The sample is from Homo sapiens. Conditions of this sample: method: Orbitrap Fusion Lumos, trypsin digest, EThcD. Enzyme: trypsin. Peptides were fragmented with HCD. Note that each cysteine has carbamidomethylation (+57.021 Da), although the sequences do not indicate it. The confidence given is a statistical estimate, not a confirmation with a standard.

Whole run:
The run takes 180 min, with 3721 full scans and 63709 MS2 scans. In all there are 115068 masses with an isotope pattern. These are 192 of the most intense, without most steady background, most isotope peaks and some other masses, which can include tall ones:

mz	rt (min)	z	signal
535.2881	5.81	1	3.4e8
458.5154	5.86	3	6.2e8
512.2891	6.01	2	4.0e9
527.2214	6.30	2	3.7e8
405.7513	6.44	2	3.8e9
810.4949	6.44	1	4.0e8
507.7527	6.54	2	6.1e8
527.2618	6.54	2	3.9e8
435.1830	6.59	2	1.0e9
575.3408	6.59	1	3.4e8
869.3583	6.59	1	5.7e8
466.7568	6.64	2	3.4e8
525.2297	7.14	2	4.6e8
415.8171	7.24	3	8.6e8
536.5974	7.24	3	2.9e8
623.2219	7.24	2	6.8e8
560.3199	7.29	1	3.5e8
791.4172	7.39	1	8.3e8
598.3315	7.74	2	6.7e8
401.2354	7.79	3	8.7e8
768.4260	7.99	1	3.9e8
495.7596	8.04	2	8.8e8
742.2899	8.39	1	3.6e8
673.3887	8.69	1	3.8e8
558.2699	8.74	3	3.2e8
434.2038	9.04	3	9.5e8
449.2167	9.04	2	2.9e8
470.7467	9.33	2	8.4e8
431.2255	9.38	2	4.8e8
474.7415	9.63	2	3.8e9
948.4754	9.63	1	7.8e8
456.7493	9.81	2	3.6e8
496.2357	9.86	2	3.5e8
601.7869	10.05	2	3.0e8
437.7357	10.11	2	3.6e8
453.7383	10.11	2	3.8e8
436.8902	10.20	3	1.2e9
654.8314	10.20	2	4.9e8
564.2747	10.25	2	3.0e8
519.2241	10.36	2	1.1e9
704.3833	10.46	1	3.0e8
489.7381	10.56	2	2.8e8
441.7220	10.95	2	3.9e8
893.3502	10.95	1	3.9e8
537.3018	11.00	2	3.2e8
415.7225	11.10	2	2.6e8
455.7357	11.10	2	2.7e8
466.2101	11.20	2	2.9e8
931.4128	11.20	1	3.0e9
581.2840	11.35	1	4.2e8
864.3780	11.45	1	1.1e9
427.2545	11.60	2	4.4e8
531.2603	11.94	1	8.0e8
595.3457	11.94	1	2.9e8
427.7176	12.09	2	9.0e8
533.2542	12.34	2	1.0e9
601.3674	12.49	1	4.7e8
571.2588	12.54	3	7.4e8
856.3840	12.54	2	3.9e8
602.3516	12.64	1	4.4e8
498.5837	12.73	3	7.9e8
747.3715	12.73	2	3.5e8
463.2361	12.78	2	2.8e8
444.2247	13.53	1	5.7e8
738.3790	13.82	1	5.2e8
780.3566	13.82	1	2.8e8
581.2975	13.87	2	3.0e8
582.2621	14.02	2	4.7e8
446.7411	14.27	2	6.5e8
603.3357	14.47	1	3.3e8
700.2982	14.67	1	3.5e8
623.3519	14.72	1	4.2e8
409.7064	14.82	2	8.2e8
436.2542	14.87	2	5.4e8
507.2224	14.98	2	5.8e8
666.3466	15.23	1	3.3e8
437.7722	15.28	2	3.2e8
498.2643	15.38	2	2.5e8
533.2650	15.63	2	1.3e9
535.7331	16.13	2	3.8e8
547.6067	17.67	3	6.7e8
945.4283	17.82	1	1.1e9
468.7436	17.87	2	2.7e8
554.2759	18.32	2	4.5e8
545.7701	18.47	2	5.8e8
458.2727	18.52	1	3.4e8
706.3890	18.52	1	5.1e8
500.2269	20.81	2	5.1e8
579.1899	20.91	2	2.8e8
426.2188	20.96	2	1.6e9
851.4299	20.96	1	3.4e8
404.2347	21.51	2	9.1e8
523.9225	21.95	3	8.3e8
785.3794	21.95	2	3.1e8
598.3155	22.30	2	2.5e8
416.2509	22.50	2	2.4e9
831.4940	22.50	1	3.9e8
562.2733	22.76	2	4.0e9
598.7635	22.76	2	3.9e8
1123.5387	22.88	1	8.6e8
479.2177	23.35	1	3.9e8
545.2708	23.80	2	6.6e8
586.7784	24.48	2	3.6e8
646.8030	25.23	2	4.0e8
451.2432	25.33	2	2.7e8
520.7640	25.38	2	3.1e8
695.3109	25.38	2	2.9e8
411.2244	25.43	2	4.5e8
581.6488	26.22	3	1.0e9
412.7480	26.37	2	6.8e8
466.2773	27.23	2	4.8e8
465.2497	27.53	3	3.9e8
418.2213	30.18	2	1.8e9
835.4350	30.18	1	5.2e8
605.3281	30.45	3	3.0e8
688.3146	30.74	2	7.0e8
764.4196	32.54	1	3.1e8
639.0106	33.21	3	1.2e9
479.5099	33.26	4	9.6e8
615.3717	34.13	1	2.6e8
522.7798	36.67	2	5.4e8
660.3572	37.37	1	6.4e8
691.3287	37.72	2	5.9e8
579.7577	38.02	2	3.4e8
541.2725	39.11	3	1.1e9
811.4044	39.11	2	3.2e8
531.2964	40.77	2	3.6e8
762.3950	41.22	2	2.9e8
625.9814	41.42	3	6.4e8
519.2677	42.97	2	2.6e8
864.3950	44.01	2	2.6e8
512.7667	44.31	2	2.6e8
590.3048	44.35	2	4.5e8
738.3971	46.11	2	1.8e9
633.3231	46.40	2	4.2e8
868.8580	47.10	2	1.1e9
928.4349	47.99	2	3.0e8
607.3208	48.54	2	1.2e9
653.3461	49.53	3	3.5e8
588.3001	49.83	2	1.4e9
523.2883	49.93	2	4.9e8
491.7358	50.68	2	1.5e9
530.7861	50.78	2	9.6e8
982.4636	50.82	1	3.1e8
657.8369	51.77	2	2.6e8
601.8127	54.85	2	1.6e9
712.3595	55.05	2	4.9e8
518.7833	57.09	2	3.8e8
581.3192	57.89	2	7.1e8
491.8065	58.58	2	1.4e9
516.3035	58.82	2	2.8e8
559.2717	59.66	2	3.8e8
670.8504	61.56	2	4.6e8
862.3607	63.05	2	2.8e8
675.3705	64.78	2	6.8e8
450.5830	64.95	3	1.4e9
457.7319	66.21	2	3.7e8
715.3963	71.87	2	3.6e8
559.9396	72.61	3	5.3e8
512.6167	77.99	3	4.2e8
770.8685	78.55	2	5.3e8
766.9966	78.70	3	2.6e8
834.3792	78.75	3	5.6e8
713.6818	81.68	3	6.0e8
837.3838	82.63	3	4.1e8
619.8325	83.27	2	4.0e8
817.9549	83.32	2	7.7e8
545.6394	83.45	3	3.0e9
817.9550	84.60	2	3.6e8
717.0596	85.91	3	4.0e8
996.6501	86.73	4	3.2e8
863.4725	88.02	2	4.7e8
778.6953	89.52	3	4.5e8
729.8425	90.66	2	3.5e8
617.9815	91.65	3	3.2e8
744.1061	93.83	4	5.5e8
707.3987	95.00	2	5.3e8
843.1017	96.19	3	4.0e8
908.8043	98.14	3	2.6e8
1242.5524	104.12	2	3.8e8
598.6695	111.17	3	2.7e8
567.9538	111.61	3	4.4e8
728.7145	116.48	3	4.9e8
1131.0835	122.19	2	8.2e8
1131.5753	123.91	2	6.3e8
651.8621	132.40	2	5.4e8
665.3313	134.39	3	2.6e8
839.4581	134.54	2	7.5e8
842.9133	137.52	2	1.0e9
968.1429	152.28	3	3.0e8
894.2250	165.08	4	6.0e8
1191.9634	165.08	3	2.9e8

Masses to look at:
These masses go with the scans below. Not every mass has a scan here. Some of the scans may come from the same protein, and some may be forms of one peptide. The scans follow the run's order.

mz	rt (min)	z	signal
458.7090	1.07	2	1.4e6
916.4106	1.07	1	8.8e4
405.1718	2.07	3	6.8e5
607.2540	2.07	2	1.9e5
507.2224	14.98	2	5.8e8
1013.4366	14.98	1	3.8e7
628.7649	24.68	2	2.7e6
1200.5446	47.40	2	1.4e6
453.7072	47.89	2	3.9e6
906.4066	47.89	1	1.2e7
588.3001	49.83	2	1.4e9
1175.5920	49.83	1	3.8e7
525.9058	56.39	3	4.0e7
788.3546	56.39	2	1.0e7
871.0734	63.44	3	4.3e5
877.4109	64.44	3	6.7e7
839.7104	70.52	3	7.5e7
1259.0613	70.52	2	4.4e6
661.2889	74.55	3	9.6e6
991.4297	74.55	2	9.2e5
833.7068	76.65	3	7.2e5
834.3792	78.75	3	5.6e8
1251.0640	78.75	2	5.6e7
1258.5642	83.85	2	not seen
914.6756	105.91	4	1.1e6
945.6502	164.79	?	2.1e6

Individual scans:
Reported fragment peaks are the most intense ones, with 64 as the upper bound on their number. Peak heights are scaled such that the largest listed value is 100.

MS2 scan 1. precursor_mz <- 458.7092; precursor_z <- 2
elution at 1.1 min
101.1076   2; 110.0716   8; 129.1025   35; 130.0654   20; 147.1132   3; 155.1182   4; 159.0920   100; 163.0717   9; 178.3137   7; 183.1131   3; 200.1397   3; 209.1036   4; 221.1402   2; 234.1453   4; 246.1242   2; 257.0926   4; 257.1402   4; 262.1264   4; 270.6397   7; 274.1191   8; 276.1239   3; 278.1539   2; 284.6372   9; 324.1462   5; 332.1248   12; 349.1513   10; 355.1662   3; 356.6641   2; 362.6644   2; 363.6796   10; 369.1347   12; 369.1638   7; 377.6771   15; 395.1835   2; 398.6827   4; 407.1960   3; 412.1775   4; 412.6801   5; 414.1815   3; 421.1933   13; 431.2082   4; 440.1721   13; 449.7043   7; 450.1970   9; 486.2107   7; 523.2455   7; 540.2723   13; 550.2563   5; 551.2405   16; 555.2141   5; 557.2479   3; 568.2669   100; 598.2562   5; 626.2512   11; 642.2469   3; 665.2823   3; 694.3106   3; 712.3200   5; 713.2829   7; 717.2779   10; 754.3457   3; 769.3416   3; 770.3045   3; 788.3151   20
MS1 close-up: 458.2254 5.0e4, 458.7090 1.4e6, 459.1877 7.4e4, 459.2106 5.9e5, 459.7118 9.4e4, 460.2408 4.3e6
Call: KACAHWSG
Confidence in the match: confident
From: Uromodulin (UMOD, P07911)
Ions assigned:
163.0717 y2
349.1513 y3
486.2107 y4
557.2479 y5
717.2779 y6
788.3151 y7
200.1397 b2
431.2082 b4
568.2669 b5
284.6372 b5(2+)
754.3457 b6
377.6771 b6(2+)
421.1933 b7(2+)
770.3045 y7-H2O
183.1131 b2-NH3
414.1815 b4-NH3
550.2563 b5-H2O
551.2405 b5-NH3
276.1239 b5-NH3(2+)
369.1638 b6-NH3(2+)
412.6801 b7-NH3(2+)
101.1076 a1
540.2723 a5
449.7043 precursor-H2O(2+)
450.1970 precursor-NH3(2+)
209.1036 internal AH
246.1242 internal WS-CO
274.1191 internal WS
324.1462 internal HW
369.1347 internal CAH
395.1835 internal AHW
440.1721 internal ACAH
555.2141 internal CAHW
110.0716 H immonium
159.0920 W immonium

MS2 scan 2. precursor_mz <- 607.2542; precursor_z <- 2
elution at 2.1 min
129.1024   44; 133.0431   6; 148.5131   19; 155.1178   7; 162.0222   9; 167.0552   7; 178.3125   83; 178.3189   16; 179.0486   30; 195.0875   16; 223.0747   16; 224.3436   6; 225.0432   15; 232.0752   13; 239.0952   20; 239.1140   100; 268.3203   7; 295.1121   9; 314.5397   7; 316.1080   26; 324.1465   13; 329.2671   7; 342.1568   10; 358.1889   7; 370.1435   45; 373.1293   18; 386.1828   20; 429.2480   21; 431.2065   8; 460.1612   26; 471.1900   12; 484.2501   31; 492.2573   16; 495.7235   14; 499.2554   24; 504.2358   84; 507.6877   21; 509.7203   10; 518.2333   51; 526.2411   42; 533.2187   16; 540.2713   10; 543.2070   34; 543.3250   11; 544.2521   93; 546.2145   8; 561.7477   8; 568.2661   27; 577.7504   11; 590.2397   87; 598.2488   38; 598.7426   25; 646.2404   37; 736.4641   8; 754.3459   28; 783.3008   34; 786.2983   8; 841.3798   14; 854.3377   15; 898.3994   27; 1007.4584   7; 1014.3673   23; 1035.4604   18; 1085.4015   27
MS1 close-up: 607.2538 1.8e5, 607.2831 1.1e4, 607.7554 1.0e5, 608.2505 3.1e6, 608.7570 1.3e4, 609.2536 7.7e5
Compared with scan 1, this peptide measures about 297.09 Da heavier. Shared peaks include that scan's b4, b5 and b6. Shifted by that mass: scan 1's y2 to 460.1612 (y4 here), y3 to 646.2404 (y5 here), y4 to 783.3008 (y6 here), y5 to 854.3377 (y7 here), y6 to 1014.3673 (y8 here).
Call: KACAHWSGHC
Confidence in the match: confident
From: Uromodulin (UMOD, P07911)
Ions assigned:
179.0486 y1
316.1080 y2
373.1293 y3
460.1612 y4
646.2404 y5
783.3008 y6
854.3377 y7
1014.3673 y8
507.6877 y8(2+)
1085.4015 y9
543.2070 y9(2+)
431.2065 b4
568.2661 b5
754.3459 b6
841.3798 b7
898.3994 b8
1035.4604 b9
518.2333 b9(2+)
342.1568 b3-H2O
509.7203 b9-NH3(2+)
540.2713 a5
1007.4584 a9
598.2488 precursor-H2O(2+)
598.7426 precursor-NH3(2+)
133.0431 C(cam) immonium

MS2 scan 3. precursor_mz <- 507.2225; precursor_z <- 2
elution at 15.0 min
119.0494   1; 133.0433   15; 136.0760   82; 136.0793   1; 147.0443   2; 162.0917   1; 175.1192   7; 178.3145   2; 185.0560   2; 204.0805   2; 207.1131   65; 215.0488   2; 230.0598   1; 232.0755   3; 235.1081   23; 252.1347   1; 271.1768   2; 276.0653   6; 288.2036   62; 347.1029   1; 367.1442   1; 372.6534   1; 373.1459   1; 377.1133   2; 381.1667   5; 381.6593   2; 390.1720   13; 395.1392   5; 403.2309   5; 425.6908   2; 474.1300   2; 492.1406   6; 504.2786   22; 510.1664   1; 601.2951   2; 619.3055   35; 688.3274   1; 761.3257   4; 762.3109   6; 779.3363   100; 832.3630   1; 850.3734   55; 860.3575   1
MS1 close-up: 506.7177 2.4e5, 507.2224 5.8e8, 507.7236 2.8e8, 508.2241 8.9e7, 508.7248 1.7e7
Call: YACDTDLR
Confidence in the match: confident
From: Uromodulin (UMOD, P07911)
Ions assigned:
175.1192 y1
288.2036 y2
403.2309 y3
504.2786 y4
619.3055 y5
779.3363 y6
390.1720 y6(2+)
850.3734 y7
425.6908 y7(2+)
235.1081 b2
395.1392 b3
510.1664 b4
271.1768 y2-NH3
601.2951 y5-H2O
761.3257 y6-H2O
762.3109 y6-NH3
381.1667 y6-H2O(2+)
381.6593 y6-NH3(2+)
832.3630 y7-H2O
207.1131 a2
367.1442 a3
204.0805 internal AC-CO
232.0755 internal AC
276.0653 internal CD
347.1029 internal ACD
377.1133 internal CDT
492.1406 internal CDTD
133.0433 C(cam) immonium
136.0760 Y immonium

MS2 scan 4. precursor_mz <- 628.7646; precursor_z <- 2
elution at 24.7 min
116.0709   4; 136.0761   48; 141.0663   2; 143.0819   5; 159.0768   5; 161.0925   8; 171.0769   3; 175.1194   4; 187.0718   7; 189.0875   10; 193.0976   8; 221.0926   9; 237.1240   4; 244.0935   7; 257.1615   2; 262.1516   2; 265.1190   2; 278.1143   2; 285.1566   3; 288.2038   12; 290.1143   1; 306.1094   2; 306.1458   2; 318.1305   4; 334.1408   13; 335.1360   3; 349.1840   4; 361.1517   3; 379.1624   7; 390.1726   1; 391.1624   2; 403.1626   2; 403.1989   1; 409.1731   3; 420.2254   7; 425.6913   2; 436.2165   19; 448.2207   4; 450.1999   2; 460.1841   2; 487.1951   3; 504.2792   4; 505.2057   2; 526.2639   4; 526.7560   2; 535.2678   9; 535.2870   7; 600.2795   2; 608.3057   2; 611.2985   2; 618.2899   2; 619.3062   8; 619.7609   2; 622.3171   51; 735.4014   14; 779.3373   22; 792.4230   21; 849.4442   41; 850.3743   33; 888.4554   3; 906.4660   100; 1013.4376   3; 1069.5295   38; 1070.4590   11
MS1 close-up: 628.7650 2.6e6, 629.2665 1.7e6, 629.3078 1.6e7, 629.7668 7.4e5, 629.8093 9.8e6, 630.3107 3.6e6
Relative to scan 3, the neutral mass is about 243.08 Da heavier. Shared peaks include scan 3's y1, y2, y4, y5, y6, y6(2+), y7 and y7(2+).
Call: GEGYACDTDLR
Confidence in the match: confident
From: Uromodulin (UMOD, P07911)
Ions assigned:
175.1194 y1
288.2038 y2
504.2792 y4
619.3062 y5
779.3373 y6
390.1726 y6(2+)
850.3743 y7
425.6913 y7(2+)
1013.4376 y8
1070.4590 y9
187.0718 b2
244.0935 b3
460.1841 b5-H2O
159.0768 a2
619.7609 precursor-H2O(2+)
136.0761 Y immonium

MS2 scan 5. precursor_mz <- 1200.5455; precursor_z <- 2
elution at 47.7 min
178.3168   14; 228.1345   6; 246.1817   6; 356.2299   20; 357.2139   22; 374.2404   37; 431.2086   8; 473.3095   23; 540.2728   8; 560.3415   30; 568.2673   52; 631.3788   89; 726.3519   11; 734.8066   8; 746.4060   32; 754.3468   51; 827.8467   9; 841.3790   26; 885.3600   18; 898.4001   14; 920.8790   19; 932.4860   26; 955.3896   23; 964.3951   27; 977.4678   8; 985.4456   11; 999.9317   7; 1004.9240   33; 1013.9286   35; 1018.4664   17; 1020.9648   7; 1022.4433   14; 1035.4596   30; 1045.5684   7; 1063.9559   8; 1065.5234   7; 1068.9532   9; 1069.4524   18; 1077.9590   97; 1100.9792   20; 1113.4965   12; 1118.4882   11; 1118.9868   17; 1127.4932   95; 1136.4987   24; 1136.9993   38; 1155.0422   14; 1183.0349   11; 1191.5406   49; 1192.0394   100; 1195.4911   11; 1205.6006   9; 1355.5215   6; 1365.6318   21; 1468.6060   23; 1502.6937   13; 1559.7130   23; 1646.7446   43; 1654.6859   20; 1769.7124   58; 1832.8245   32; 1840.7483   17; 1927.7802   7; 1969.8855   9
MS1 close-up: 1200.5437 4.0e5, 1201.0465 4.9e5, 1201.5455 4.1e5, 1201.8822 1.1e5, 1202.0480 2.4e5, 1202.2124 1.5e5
Against scan 2, the neutral mass is about 1186.58 Da heavier. The peaks in common include that scan's b4, b5, b6, b7, b8 and b9. Shifted by that mass: scan 2's y1 to 1365.6318 (y11 here), y2 to 1502.6937 (y12 here), y3 to 1559.7130 (y13 here), y4 to 1646.7446 (y14 here), y5 to 1832.8245 (y15 here).
Call: KACAHWSGHCCLWDASVQVK
Confidence in the match: confident
From: Uromodulin (UMOD, P07911)
Ions assigned:
246.1817 y2
374.2404 y3
473.3095 y4
560.3415 y5
631.3788 y6
746.4060 y7
932.4860 y8
1045.5684 y9
1205.6006 y10
1365.6318 y11
1502.6937 y12
1559.7130 y13
1646.7446 y14
1832.8245 y15
1969.8855 y16
985.4456 y16(2+)
1020.9648 y17(2+)
1100.9792 y18(2+)
1136.4987 y19(2+)
431.2086 b4
568.2673 b5
754.3468 b6
841.3790 b7
898.4001 b8
1035.4596 b9
1195.4911 b10
1355.5215 b11
1468.6060 b12
734.8066 b12(2+)
1654.6859 b13
827.8467 b13(2+)
1769.7124 b14
885.3600 b14(2+)
1840.7483 b15
920.8790 b15(2+)
1927.7802 b16
964.3951 b16(2+)
1013.9286 b17(2+)
1077.9590 b18(2+)
1127.4932 b19(2+)
356.2299 y3-H2O
357.2139 y3-NH3
955.3896 b16-H2O(2+)
1004.9240 b17-H2O(2+)
1068.9532 b18-H2O(2+)
1069.4524 b18-NH3(2+)
1118.4882 b19-H2O(2+)
1118.9868 b19-NH3(2+)
540.2728 a5
726.3519 a6
1191.5406 precursor-H2O(2+)
1192.0394 precursor-NH3(2+)
228.1345 internal VQ
1136.9993 y19(2+)+i

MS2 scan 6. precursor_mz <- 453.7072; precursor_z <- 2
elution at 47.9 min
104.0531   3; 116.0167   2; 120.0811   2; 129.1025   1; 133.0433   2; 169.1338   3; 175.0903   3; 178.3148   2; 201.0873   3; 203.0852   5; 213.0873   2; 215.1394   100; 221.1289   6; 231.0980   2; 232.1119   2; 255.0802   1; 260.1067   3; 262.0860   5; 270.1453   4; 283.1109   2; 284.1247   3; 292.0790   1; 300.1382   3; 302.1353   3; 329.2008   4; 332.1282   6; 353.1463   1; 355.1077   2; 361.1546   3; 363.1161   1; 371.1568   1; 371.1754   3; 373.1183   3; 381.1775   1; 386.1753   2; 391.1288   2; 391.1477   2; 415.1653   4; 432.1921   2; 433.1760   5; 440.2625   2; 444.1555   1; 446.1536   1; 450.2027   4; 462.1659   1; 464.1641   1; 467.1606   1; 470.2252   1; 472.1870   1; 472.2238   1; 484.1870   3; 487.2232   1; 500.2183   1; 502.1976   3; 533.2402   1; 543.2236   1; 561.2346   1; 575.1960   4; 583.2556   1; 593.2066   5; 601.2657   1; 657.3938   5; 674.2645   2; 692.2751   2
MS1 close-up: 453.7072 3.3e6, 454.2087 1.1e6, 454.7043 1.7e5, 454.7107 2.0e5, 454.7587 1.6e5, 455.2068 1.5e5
Call: MAETCVPV
Confidence in the match: fairly confident
From: Uromodulin (UMOD, P07911)
Ions assigned:
215.1394 y2
203.0852 b2
332.1282 b3
433.1760 b4
593.2066 b5
692.2751 b6
415.1653 b4-H2O
575.1960 b5-H2O
674.2645 b6-H2O
175.0903 a2
201.0873 internal AE
213.0873 internal ET-H2O
231.0980 internal ET
232.1119 internal CV-CO
260.1067 internal CV
262.0860 internal TC
284.1247 internal AET-H2O
302.1353 internal AET
361.1546 internal TCV
373.1183 internal ETC-H2O
391.1288 internal ETC
462.1659 internal AETC
104.0531 M immonium
133.0433 C(cam) immonium

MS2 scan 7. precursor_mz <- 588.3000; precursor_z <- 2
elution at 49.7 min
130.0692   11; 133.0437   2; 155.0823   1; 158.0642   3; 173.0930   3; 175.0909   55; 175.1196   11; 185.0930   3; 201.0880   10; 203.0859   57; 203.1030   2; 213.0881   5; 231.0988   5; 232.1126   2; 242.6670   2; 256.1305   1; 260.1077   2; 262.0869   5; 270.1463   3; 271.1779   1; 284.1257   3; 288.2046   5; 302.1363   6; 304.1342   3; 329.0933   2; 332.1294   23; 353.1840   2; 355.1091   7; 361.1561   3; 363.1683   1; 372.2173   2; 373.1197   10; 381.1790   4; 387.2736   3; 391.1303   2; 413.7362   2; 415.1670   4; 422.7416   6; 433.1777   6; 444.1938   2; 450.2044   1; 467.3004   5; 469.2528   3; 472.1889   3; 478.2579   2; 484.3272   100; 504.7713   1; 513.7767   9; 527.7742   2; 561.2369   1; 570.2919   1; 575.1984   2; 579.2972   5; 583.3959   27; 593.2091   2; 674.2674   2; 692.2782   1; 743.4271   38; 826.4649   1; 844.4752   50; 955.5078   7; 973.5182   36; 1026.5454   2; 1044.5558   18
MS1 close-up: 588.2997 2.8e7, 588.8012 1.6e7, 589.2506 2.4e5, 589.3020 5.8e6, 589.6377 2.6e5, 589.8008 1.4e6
Against scan 6, the neutral mass is about 269.19 Da heavier. Recurring here: scan 6's b2, b3, b4, b5 and b6. Shifted by that mass: that scan's y2 to 484.3272 (y4 here).
Call: MAETCVPVLR
Confidence in the match: confident
From: Uromodulin (UMOD, P07911)
Ions assigned:
175.1196 y1
288.2046 y2
387.2736 y3
484.3272 y4
583.3959 y5
743.4271 y6
372.2173 y6(2+)
844.4752 y7
422.7416 y7(2+)
973.5182 y8
1044.5558 y9
203.0859 b2
332.1294 b3
433.1777 b4
593.2091 b5
692.2782 b6
271.1779 y2-NH3
467.3004 y4-NH3
826.4649 y7-H2O
413.7362 y7-H2O(2+)
955.5078 y8-H2O
478.2579 y8-H2O(2+)
1026.5454 y9-H2O
513.7767 y9-H2O(2+)
415.1670 b4-H2O
575.1984 b5-H2O
674.2674 b6-H2O
175.0909 a2
304.1342 a3
579.2972 precursor-H2O(2+)
173.0930 internal AE-CO
201.0880 internal AE
203.1030 internal ET-CO
213.0881 internal ET-H2O
231.0988 internal ET
232.1126 internal CV-CO
260.1077 internal CV
262.0869 internal TC
284.1257 internal AET-H2O
302.1363 internal AET
361.1561 internal TCV
373.1197 internal ETC-H2O
391.1303 internal ETC
133.0437 C(cam) immonium

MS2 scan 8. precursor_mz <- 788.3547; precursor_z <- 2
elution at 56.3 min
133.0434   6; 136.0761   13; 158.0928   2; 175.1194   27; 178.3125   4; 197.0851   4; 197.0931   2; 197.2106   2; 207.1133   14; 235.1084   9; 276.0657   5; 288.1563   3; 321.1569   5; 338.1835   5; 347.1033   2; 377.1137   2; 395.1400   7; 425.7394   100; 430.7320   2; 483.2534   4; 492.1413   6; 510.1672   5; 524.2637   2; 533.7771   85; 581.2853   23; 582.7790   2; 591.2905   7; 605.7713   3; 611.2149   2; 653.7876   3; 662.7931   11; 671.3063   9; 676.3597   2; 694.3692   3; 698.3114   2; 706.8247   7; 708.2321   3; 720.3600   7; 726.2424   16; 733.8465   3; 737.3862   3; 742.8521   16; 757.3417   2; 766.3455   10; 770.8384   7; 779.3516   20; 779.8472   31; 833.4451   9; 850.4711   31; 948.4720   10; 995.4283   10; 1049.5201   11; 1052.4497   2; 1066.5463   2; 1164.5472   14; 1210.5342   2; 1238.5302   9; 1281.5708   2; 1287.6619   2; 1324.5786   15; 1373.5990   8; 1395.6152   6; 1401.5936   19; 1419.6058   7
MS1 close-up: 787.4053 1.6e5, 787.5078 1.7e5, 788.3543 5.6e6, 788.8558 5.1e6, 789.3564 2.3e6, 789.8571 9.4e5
Against scan 3, this peptide measures about 562.26 Da heavier. Recurring here: scan 3's b2, b3, b4 and y1. Moved by the same mass, divided by the ion's charge: that scan's y2 to 850.4711 (y6 here), y4 to 1066.5463 (y8 here), y6(2+) to 671.3063 (y10(2+) here), y7(2+) to 706.8247 (y11(2+) here).
Call: YACDTDLRGWYR
Confidence in the match: confident
From: Uromodulin (UMOD, P07911)
Ions assigned:
175.1194 y1
338.1835 y2
524.2637 y3
581.2853 y4
737.3862 y5
850.4711 y6
425.7394 y6(2+)
483.2534 y7(2+)
1066.5463 y8
533.7771 y8(2+)
591.2905 y9(2+)
671.3063 y10(2+)
706.8247 y11(2+)
235.1084 b2
395.1400 b3
510.1672 b4
611.2149 b5
726.2424 b6
995.4283 b8
1052.4497 b9
1238.5302 b10
1401.5936 b11
158.0928 y1-NH3
321.1569 y2-NH3
720.3600 y5-NH3
833.4451 y6-NH3
948.4720 y7-NH3
1049.5201 y8-NH3
1164.5472 y9-NH3
582.7790 y9-NH3(2+)
1324.5786 y10-NH3
662.7931 y10-NH3(2+)
1395.6152 y11-NH3
698.3114 y11-NH3(2+)
708.2321 b6-H2O
207.1133 a2
1210.5342 a10
1373.5990 a11
779.3516 precursor-H2O(2+)
779.8472 precursor-NH3(2+)
276.0657 internal CD
347.1033 internal ACD
377.1137 internal CDT
492.1413 internal CDTD
133.0434 C(cam) immonium
136.0761 Y immonium

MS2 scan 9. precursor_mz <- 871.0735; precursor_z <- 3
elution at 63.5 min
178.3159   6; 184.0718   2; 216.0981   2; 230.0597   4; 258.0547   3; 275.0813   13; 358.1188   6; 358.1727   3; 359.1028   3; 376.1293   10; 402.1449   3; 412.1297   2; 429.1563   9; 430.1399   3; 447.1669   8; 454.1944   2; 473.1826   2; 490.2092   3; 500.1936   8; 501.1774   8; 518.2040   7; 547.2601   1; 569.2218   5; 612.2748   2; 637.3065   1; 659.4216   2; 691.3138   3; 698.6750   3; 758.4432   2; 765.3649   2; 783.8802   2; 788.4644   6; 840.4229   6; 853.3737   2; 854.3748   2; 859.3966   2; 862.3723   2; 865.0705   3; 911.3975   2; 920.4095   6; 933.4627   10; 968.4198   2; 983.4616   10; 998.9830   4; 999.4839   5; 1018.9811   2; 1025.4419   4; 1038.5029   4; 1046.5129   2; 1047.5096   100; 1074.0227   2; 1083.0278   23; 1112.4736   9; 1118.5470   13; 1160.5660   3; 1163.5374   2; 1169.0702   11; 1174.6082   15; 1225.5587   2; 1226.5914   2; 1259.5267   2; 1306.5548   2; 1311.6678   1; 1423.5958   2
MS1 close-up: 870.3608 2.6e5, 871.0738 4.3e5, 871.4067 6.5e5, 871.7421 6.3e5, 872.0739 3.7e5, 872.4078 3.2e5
Call: CNTAAPMWLN[Ammonia-loss]GTHPSSDEGIVSRK
Confidence in the match: leaning
From: Uromodulin (UMOD, P07911), if the peptide is right
Ions assigned:
659.4216 y6
788.4644 y7
1174.6082 y11
1311.6678 y12
783.8802 y15(2+)
840.4229 y16(2+)
933.4627 y17(2+)
998.9830 y18(2+)
1047.5096 y19(2+)
1083.0278 y20(2+)
1118.5470 y21(2+)
1169.0702 y22(2+)
275.0813 b2
376.1293 b3
447.1669 b4
518.2040 b5
1038.5029 y19-H2O(2+)
1074.0227 y20-H2O(2+)
1160.5660 y22-NH3(2+)
258.0547 b2-NH3
358.1188 b3-H2O
359.1028 b3-NH3
429.1563 b4-H2O
430.1399 b4-NH3
500.1936 b5-H2O
501.1774 b5-NH3
490.2092 a5
865.0705 precursor-H2O(3+)
216.0981 internal NT
358.1727 internal NTAA
999.4839 y18(2+)+i

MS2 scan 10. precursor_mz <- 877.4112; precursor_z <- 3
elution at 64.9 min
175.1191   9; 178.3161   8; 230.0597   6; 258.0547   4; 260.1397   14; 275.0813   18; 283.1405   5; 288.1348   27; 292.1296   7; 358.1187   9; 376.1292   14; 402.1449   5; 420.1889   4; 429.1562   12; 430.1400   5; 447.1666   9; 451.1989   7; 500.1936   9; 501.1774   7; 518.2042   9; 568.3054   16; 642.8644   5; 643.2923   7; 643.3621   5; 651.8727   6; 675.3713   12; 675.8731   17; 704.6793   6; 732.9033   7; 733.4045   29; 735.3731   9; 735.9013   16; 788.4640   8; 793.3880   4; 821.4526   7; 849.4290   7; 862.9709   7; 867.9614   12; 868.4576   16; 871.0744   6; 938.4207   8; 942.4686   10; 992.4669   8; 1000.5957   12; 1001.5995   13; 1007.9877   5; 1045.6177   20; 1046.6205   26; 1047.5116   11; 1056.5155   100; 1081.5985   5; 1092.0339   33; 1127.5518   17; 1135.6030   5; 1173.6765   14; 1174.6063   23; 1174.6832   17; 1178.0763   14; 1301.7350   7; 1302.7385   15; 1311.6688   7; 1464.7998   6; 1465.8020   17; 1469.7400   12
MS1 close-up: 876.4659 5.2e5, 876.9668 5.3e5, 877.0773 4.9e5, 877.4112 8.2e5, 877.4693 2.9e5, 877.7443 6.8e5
Call: CNTAAPMWLN[Deamidated]GTHPSSDEGIVSRK selected as M+1
Confidence in the match: fairly confident
From: Uromodulin (UMOD, P07911)
Ions assigned:
788.4640 y7
1174.6063 y11
1311.6688 y12
1469.7400 y14
735.3731 y14(2+)
849.4290 y16(2+)
942.4686 y17(2+)
1007.9877 y18(2+)
1056.5155 y19(2+)
1092.0339 y20(2+)
1127.5518 y21(2+)
1178.0763 y22(2+)
275.0813 b2
376.1292 b3
447.1666 b4
518.2042 b5
1047.5116 y19-H2O(2+)
258.0547 b2-NH3
358.1187 b3-H2O
429.1562 b4-H2O
430.1400 b4-NH3
500.1936 b5-H2O
501.1774 b5-NH3
871.0744 precursor-H2O(3+)
643.2923 internal PMWLN[Deamidated]

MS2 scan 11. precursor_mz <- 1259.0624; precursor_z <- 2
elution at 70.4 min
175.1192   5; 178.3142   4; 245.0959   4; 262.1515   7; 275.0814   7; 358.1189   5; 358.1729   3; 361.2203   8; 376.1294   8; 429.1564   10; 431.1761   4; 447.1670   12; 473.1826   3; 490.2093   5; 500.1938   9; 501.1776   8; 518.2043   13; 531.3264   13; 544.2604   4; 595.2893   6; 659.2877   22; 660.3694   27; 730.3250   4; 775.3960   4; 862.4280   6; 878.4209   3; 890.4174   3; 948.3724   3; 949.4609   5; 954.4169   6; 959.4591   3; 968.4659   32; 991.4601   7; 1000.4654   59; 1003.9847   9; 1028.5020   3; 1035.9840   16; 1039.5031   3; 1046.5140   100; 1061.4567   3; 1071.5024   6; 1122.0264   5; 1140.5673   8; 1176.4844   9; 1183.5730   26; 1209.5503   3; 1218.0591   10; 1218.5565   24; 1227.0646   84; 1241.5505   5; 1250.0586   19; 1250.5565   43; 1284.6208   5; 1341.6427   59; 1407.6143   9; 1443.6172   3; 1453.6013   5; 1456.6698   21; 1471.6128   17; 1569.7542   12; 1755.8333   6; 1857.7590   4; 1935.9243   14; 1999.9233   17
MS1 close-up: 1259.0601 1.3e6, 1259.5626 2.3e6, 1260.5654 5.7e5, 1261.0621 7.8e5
Call: CNTAAPM[Oxidation]WLN[Deamidated]GTHPSSDEGIVSR
Confidence in the match: fairly confident
Lower-ranked matches: CNTAAP[Oxidation]MWLN[Deamidated]GTHPSSDEGIVSR (doubtful)
Localization is not certain.
From: Uromodulin (UMOD, P07911)
Ions assigned for the leading candidate:
175.1192 y1
262.1515 y2
361.2203 y3
531.3264 y5
660.3694 y6
775.3960 y7
862.4280 y8
949.4609 y9
1046.5140 y10
1183.5730 y11
1284.6208 y12
1341.6427 y13
1456.6698 y14
1569.7542 y15
1755.8333 y16
878.4209 y16(2+)
1999.9233 y18
1000.4654 y18(2+)
1035.9840 y19(2+)
1071.5024 y20(2+)
1122.0264 y21(2+)
275.0814 b2
376.1294 b3
447.1670 b4
518.2043 b5
948.3724 b8
1061.4567 b9
1176.4844 b10
1471.6128 b13
1857.7590 b17
1028.5020 y10-H2O
1935.9243 y18-CH4SO
968.4659 y18-CH4SO(2+)
991.4601 y18-H2O(2+)
1003.9847 y19-CH4SO(2+)
1039.5031 y20-CH4SO(2+)
358.1189 b3-H2O
429.1564 b4-H2O
500.1938 b5-H2O
501.1776 b5-NH3
1407.6143 b13-CH4SO
1453.6013 b13-H2O
490.2093 a5
1443.6172 a13
1227.0646 precursor-CH4SO(2+)
1250.0586 precursor-H2O(2+)
1250.5565 precursor-NH3(2+)
245.0959 internal PM[Oxidation]
358.1729 internal NTAA
431.1761 internal PM[Oxidation]W
544.2604 internal PM[Oxidation]WL
659.2877 internal PM[Oxidation]WLN[Deamidated]

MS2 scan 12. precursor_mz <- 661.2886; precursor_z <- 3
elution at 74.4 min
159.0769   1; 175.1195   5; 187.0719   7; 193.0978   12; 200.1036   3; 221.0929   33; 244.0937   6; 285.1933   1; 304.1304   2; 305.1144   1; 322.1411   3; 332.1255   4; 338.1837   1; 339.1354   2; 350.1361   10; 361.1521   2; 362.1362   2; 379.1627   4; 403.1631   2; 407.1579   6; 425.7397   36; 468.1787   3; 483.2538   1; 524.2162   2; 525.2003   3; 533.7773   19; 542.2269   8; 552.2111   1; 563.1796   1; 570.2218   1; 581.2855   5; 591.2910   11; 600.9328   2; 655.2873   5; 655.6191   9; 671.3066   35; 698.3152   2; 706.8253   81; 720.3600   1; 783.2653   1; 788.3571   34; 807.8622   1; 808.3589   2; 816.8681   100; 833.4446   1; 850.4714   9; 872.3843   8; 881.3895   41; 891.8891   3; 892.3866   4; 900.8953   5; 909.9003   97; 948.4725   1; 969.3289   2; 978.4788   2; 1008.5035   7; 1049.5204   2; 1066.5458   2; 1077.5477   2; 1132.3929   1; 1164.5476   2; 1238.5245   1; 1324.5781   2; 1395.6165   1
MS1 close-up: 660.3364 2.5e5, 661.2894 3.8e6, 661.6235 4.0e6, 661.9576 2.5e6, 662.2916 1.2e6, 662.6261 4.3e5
Relative to scan 8, this peptide measures about 406.15 Da heavier. Shared peaks include that scan's y6, y6(2+), y7(2+), y8, y8(2+), y9(2+), y10(2+) and y11(2+). Moved by the same mass: scan 8's b6 to 1132.3929 (b10 here).
Call: YGEGYACDTDLRGWYR
Confidence in the match: confident
From: Uromodulin (UMOD, P07911)
Ions assigned:
175.1195 y1
338.1837 y2
581.2855 y4
850.4714 y6
425.7397 y6(2+)
483.2538 y7(2+)
1066.5458 y8
533.7773 y8(2+)
591.2910 y9(2+)
671.3066 y10(2+)
706.8253 y11(2+)
788.3571 y12(2+)
816.8681 y13(2+)
881.3895 y14(2+)
909.9003 y15(2+)
221.0929 b2
350.1361 b3
407.1579 b4
570.2218 b5
1132.3929 b10
720.3600 y5-NH3
833.4446 y6-NH3
948.4725 y7-NH3
1049.5204 y8-NH3
1164.5476 y9-NH3
1324.5781 y10-NH3
1395.6165 y11-NH3
698.3152 y11-NH3(2+)
807.8622 y13-H2O(2+)
808.3589 y13-NH3(2+)
872.3843 y14-H2O(2+)
900.8953 y15-H2O(2+)
332.1255 b3-H2O
552.2111 b5-H2O
193.0978 a2
322.1411 a3
379.1627 a4
542.2269 a5
655.2873 precursor-H2O(3+)
655.6191 precursor-NH3(3+)
159.0769 internal GE-CO
187.0719 internal GE
244.0937 internal GEG

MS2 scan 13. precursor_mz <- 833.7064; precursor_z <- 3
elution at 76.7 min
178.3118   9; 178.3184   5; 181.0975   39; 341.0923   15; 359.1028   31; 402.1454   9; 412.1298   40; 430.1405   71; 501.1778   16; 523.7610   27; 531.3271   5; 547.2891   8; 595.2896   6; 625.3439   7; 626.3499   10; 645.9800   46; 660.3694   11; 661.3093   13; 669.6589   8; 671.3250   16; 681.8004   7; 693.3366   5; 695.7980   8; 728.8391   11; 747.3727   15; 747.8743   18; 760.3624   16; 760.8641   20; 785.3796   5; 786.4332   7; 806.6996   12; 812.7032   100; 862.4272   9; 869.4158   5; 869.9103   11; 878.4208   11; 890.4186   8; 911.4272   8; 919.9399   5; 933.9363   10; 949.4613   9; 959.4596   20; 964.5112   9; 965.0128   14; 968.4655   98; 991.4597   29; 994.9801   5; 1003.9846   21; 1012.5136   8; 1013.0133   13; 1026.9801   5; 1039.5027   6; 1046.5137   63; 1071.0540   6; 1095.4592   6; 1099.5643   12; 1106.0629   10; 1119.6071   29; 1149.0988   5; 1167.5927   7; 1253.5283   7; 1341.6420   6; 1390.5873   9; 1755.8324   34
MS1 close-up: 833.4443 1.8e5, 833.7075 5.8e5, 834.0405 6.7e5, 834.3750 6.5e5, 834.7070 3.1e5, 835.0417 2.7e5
Call: CN[Ammonia-loss]TAAPM[Oxidation]WLNGTHPSSDEGIVSR
Confidence in the match: tentative
From: Uromodulin (UMOD, P07911), if the peptide is right
Ions assigned:
531.3271 y5
660.3694 y6
862.4272 y8
949.4613 y9
1046.5137 y10
523.7610 y10(2+)
1341.6420 y13
671.3250 y13(2+)
359.1028 b3
430.1405 b4
501.1778 b5
869.4158 y16-NH3(2+)
991.4597 y18-NH3(2+)
1026.9801 y19-NH3(2+)
341.0923 b3-H2O
412.1298 b4-H2O
402.1454 a4

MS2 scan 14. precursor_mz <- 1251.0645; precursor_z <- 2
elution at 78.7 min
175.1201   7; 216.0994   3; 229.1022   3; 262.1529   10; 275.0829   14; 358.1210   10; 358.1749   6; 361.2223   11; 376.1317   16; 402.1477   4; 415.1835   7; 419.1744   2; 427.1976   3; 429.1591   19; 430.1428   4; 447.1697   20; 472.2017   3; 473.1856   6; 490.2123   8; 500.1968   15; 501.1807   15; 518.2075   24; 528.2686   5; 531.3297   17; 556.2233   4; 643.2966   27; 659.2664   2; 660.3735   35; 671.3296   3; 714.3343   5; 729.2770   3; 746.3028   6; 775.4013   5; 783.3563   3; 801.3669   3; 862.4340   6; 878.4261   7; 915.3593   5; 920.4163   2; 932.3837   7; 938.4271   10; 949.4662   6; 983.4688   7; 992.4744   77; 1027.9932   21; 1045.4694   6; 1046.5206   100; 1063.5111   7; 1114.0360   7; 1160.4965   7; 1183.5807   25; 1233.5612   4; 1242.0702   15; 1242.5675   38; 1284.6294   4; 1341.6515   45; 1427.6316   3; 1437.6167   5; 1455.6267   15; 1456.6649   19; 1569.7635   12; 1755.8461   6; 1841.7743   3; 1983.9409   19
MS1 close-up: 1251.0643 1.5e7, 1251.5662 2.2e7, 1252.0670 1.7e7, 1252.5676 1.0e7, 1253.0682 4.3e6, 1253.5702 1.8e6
Relative to scan 11, the neutral mass is about 16.00 Da lighter. Shared peaks include scan 11's y9, y10, y11, y12, y13, y15, y16 and y16(2+). Shifted by that mass: that scan's b8 to 932.3837, b9 to 1045.4694, b10 to 1160.4965, b13 to 1455.6267, b17 to 1841.7743.
Call: CNTAAPMWLN[Deamidated]GTHPSSDEGIVSR
Confidence in the match: confident
From: Uromodulin (UMOD, P07911)
Ions assigned:
175.1201 y1
262.1529 y2
361.2223 y3
531.3297 y5
660.3735 y6
775.4013 y7
862.4340 y8
949.4662 y9
1046.5206 y10
1183.5807 y11
1284.6294 y12
1341.6515 y13
671.3296 y13(2+)
1569.7635 y15
1755.8461 y16
878.4261 y16(2+)
1983.9409 y18
992.4744 y18(2+)
1027.9932 y19(2+)
1063.5111 y20(2+)
1114.0360 y21(2+)
275.0829 b2
376.1317 b3
447.1697 b4
518.2075 b5
746.3028 b7
932.3837 b8
1045.4694 b9
1160.4965 b10
1455.6267 b13
1841.7743 b17
983.4688 y18-H2O(2+)
358.1210 b3-H2O
429.1591 b4-H2O
430.1428 b4-NH3
500.1968 b5-H2O
501.1807 b5-NH3
729.2770 b7-NH3
915.3593 b8-NH3
1437.6167 b13-H2O
419.1744 a4
490.2123 a5
1427.6316 a13
1242.0702 precursor-H2O(2+)
1242.5675 precursor-NH3(2+)
216.0994 internal NT
229.1022 internal PM
358.1749 internal NTAA
415.1835 internal PMW
528.2686 internal PMWL
643.2966 internal PMWLN[Deamidated]

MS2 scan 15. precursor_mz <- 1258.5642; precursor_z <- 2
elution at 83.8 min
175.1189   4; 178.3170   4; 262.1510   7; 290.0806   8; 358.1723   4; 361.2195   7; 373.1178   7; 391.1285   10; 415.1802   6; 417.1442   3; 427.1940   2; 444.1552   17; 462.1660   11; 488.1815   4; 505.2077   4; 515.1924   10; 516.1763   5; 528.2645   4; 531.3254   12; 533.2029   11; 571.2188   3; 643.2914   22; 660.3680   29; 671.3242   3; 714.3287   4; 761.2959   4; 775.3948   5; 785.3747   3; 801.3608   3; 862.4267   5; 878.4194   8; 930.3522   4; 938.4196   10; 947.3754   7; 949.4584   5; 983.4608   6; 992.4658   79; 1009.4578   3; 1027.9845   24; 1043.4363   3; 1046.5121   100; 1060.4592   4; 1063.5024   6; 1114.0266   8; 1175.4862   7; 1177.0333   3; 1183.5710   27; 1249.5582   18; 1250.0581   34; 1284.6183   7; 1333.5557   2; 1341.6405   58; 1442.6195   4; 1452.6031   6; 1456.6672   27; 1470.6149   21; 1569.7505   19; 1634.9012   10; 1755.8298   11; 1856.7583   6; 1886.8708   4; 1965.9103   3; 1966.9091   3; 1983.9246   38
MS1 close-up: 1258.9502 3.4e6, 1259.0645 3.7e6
Compared with scan 11, the neutral mass is about 1.00 Da lighter. The peaks in common include scan 11's y6, y7, y8, y9, y10, y11, y12 and y13. Shifted by that mass: scan 11's b13 to 1470.6149, b17 to 1856.7583.
Call: CNTAAPM[Oxidation]WLNGTHPSSDEGIVSR
Confidence in the match: confident
From: Uromodulin (UMOD, P07911)
Ions assigned:
175.1189 y1
262.1510 y2
361.2195 y3
531.3254 y5
660.3680 y6
775.3948 y7
862.4267 y8
949.4584 y9
1046.5121 y10
1183.5710 y11
1284.6183 y12
1341.6405 y13
671.3242 y13(2+)
1333.5557 b12
1470.6149 b13
1856.7583 b17
930.3522 b8-H2O
1043.4363 b9-H2O
1452.6031 b13-H2O
1249.5582 precursor-H2O(2+)
1250.0581 precursor-NH3(2+)
358.1723 internal NTAA
415.1802 internal DEGI

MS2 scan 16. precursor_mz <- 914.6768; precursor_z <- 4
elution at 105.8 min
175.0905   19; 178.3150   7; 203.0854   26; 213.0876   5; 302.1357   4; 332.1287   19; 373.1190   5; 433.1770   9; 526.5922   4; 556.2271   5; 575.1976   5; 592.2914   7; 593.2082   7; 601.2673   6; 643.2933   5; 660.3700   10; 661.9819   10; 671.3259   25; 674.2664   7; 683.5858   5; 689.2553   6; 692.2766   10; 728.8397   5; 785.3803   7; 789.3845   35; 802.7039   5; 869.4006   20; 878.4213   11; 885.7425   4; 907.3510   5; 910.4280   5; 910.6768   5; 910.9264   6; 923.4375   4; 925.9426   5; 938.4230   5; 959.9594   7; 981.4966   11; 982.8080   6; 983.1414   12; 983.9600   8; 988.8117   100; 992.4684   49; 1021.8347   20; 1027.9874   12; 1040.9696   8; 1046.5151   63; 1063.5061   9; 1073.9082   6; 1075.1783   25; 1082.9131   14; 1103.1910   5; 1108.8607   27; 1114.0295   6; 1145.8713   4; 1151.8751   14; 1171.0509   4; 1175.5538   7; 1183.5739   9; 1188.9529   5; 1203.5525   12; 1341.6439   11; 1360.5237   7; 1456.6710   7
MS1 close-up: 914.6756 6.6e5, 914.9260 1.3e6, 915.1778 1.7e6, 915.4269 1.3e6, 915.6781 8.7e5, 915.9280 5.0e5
Call: MAETCVPVLRCNTAAPM[Oxidation]WLN[Ammonia-loss]GTHPSSDEGIVSR
Confidence in the match: doubtful
Lower-ranked matches: MAETCVPVLRCN[Ammonia-loss]TAAPM[Oxidation]WLNGTHPSSDEGIVSR (doubtful)
Localization is not certain.
From: Uromodulin (UMOD, P07911), if the peptide is right
Ions assigned for the leading candidate:
660.3700 y6
1046.5151 y10
1183.5739 y11
592.2914 y11(2+)
1341.6439 y13
671.3259 y13(2+)
885.7425 y24(3+)
923.4375 y25(3+)
988.8117 y27(3+)
1021.8347 y28(3+)
1075.1783 y29(3+)
1108.8607 y30(3+)
1151.8751 y31(3+)
1175.5538 y32(3+)
203.0854 b2
332.1287 b3
433.1770 b4
593.2082 b5
692.2766 b6
575.1976 b5-H2O
674.2664 b6-H2O
175.0905 a2
910.4280 precursor-NH3(4+)
302.1357 internal AET
910.6768 precursor-NH3(4+)+i
910.9264 precursor-NH3(4+)+2i

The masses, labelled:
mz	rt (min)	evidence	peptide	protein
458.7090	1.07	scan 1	KACAHWSG	UMOD
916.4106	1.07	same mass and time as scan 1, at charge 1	KACAHWSG	UMOD
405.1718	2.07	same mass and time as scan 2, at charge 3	KACAHWSGHC	UMOD
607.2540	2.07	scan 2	KACAHWSGHC	UMOD
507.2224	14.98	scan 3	YACDTDLR	UMOD
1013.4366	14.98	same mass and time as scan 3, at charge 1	YACDTDLR	UMOD
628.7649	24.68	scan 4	GEGYACDTDLR	UMOD
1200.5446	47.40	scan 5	KACAHWSGHCCLWDASVQVK	UMOD
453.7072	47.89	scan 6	MAETCVPV	UMOD
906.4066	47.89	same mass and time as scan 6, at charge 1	MAETCVPV	UMOD
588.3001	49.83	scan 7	MAETCVPVLR	UMOD
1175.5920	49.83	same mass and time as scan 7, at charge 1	MAETCVPVLR	UMOD
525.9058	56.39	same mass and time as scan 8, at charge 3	YACDTDLRGWYR	UMOD
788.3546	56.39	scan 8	YACDTDLRGWYR	UMOD
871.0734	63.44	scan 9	CNTAAPMWLN[Ammonia-loss]GTHPSSDEGIVSRK (uncertain)	UMOD, if the peptide is right
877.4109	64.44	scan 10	CNTAAPMWLN[Deamidated]GTHPSSDEGIVSRK selected as M+1	UMOD
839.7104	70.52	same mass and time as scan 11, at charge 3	CNTAAPM[Oxidation]WLN[Deamidated]GTHPSSDEGIVSR (site uncertain)	UMOD
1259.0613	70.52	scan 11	CNTAAPM[Oxidation]WLN[Deamidated]GTHPSSDEGIVSR (site uncertain)	UMOD
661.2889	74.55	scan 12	YGEGYACDTDLRGWYR	UMOD
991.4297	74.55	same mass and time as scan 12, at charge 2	YGEGYACDTDLRGWYR	UMOD
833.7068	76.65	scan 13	CN[Ammonia-loss]TAAPM[Oxidation]WLNGTHPSSDEGIVSR (only a guess)	UMOD, if the peptide is right
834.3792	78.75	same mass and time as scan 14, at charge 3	CNTAAPMWLN[Deamidated]GTHPSSDEGIVSR	UMOD
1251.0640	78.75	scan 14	CNTAAPMWLN[Deamidated]GTHPSSDEGIVSR	UMOD
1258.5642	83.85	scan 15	CNTAAPM[Oxidation]WLNGTHPSSDEGIVSR	UMOD
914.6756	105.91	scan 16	MAETCVPVLRCNTAAPM[Oxidation]WLN[Ammonia-loss]GTHPSSDEGIVSR (only a guess)	UMOD, if the peptide is right
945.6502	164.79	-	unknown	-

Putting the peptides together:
- Scans 1, 2, 3, 4, 5, 6, 7, 8, 10, 11, 12, 14 and 15: 11 peptides of Uromodulin (UMOD, P07911). These scans cover residues 189-204 and 213-265 of its 640 residues. Scans 9, 13 and 16 may belong here too.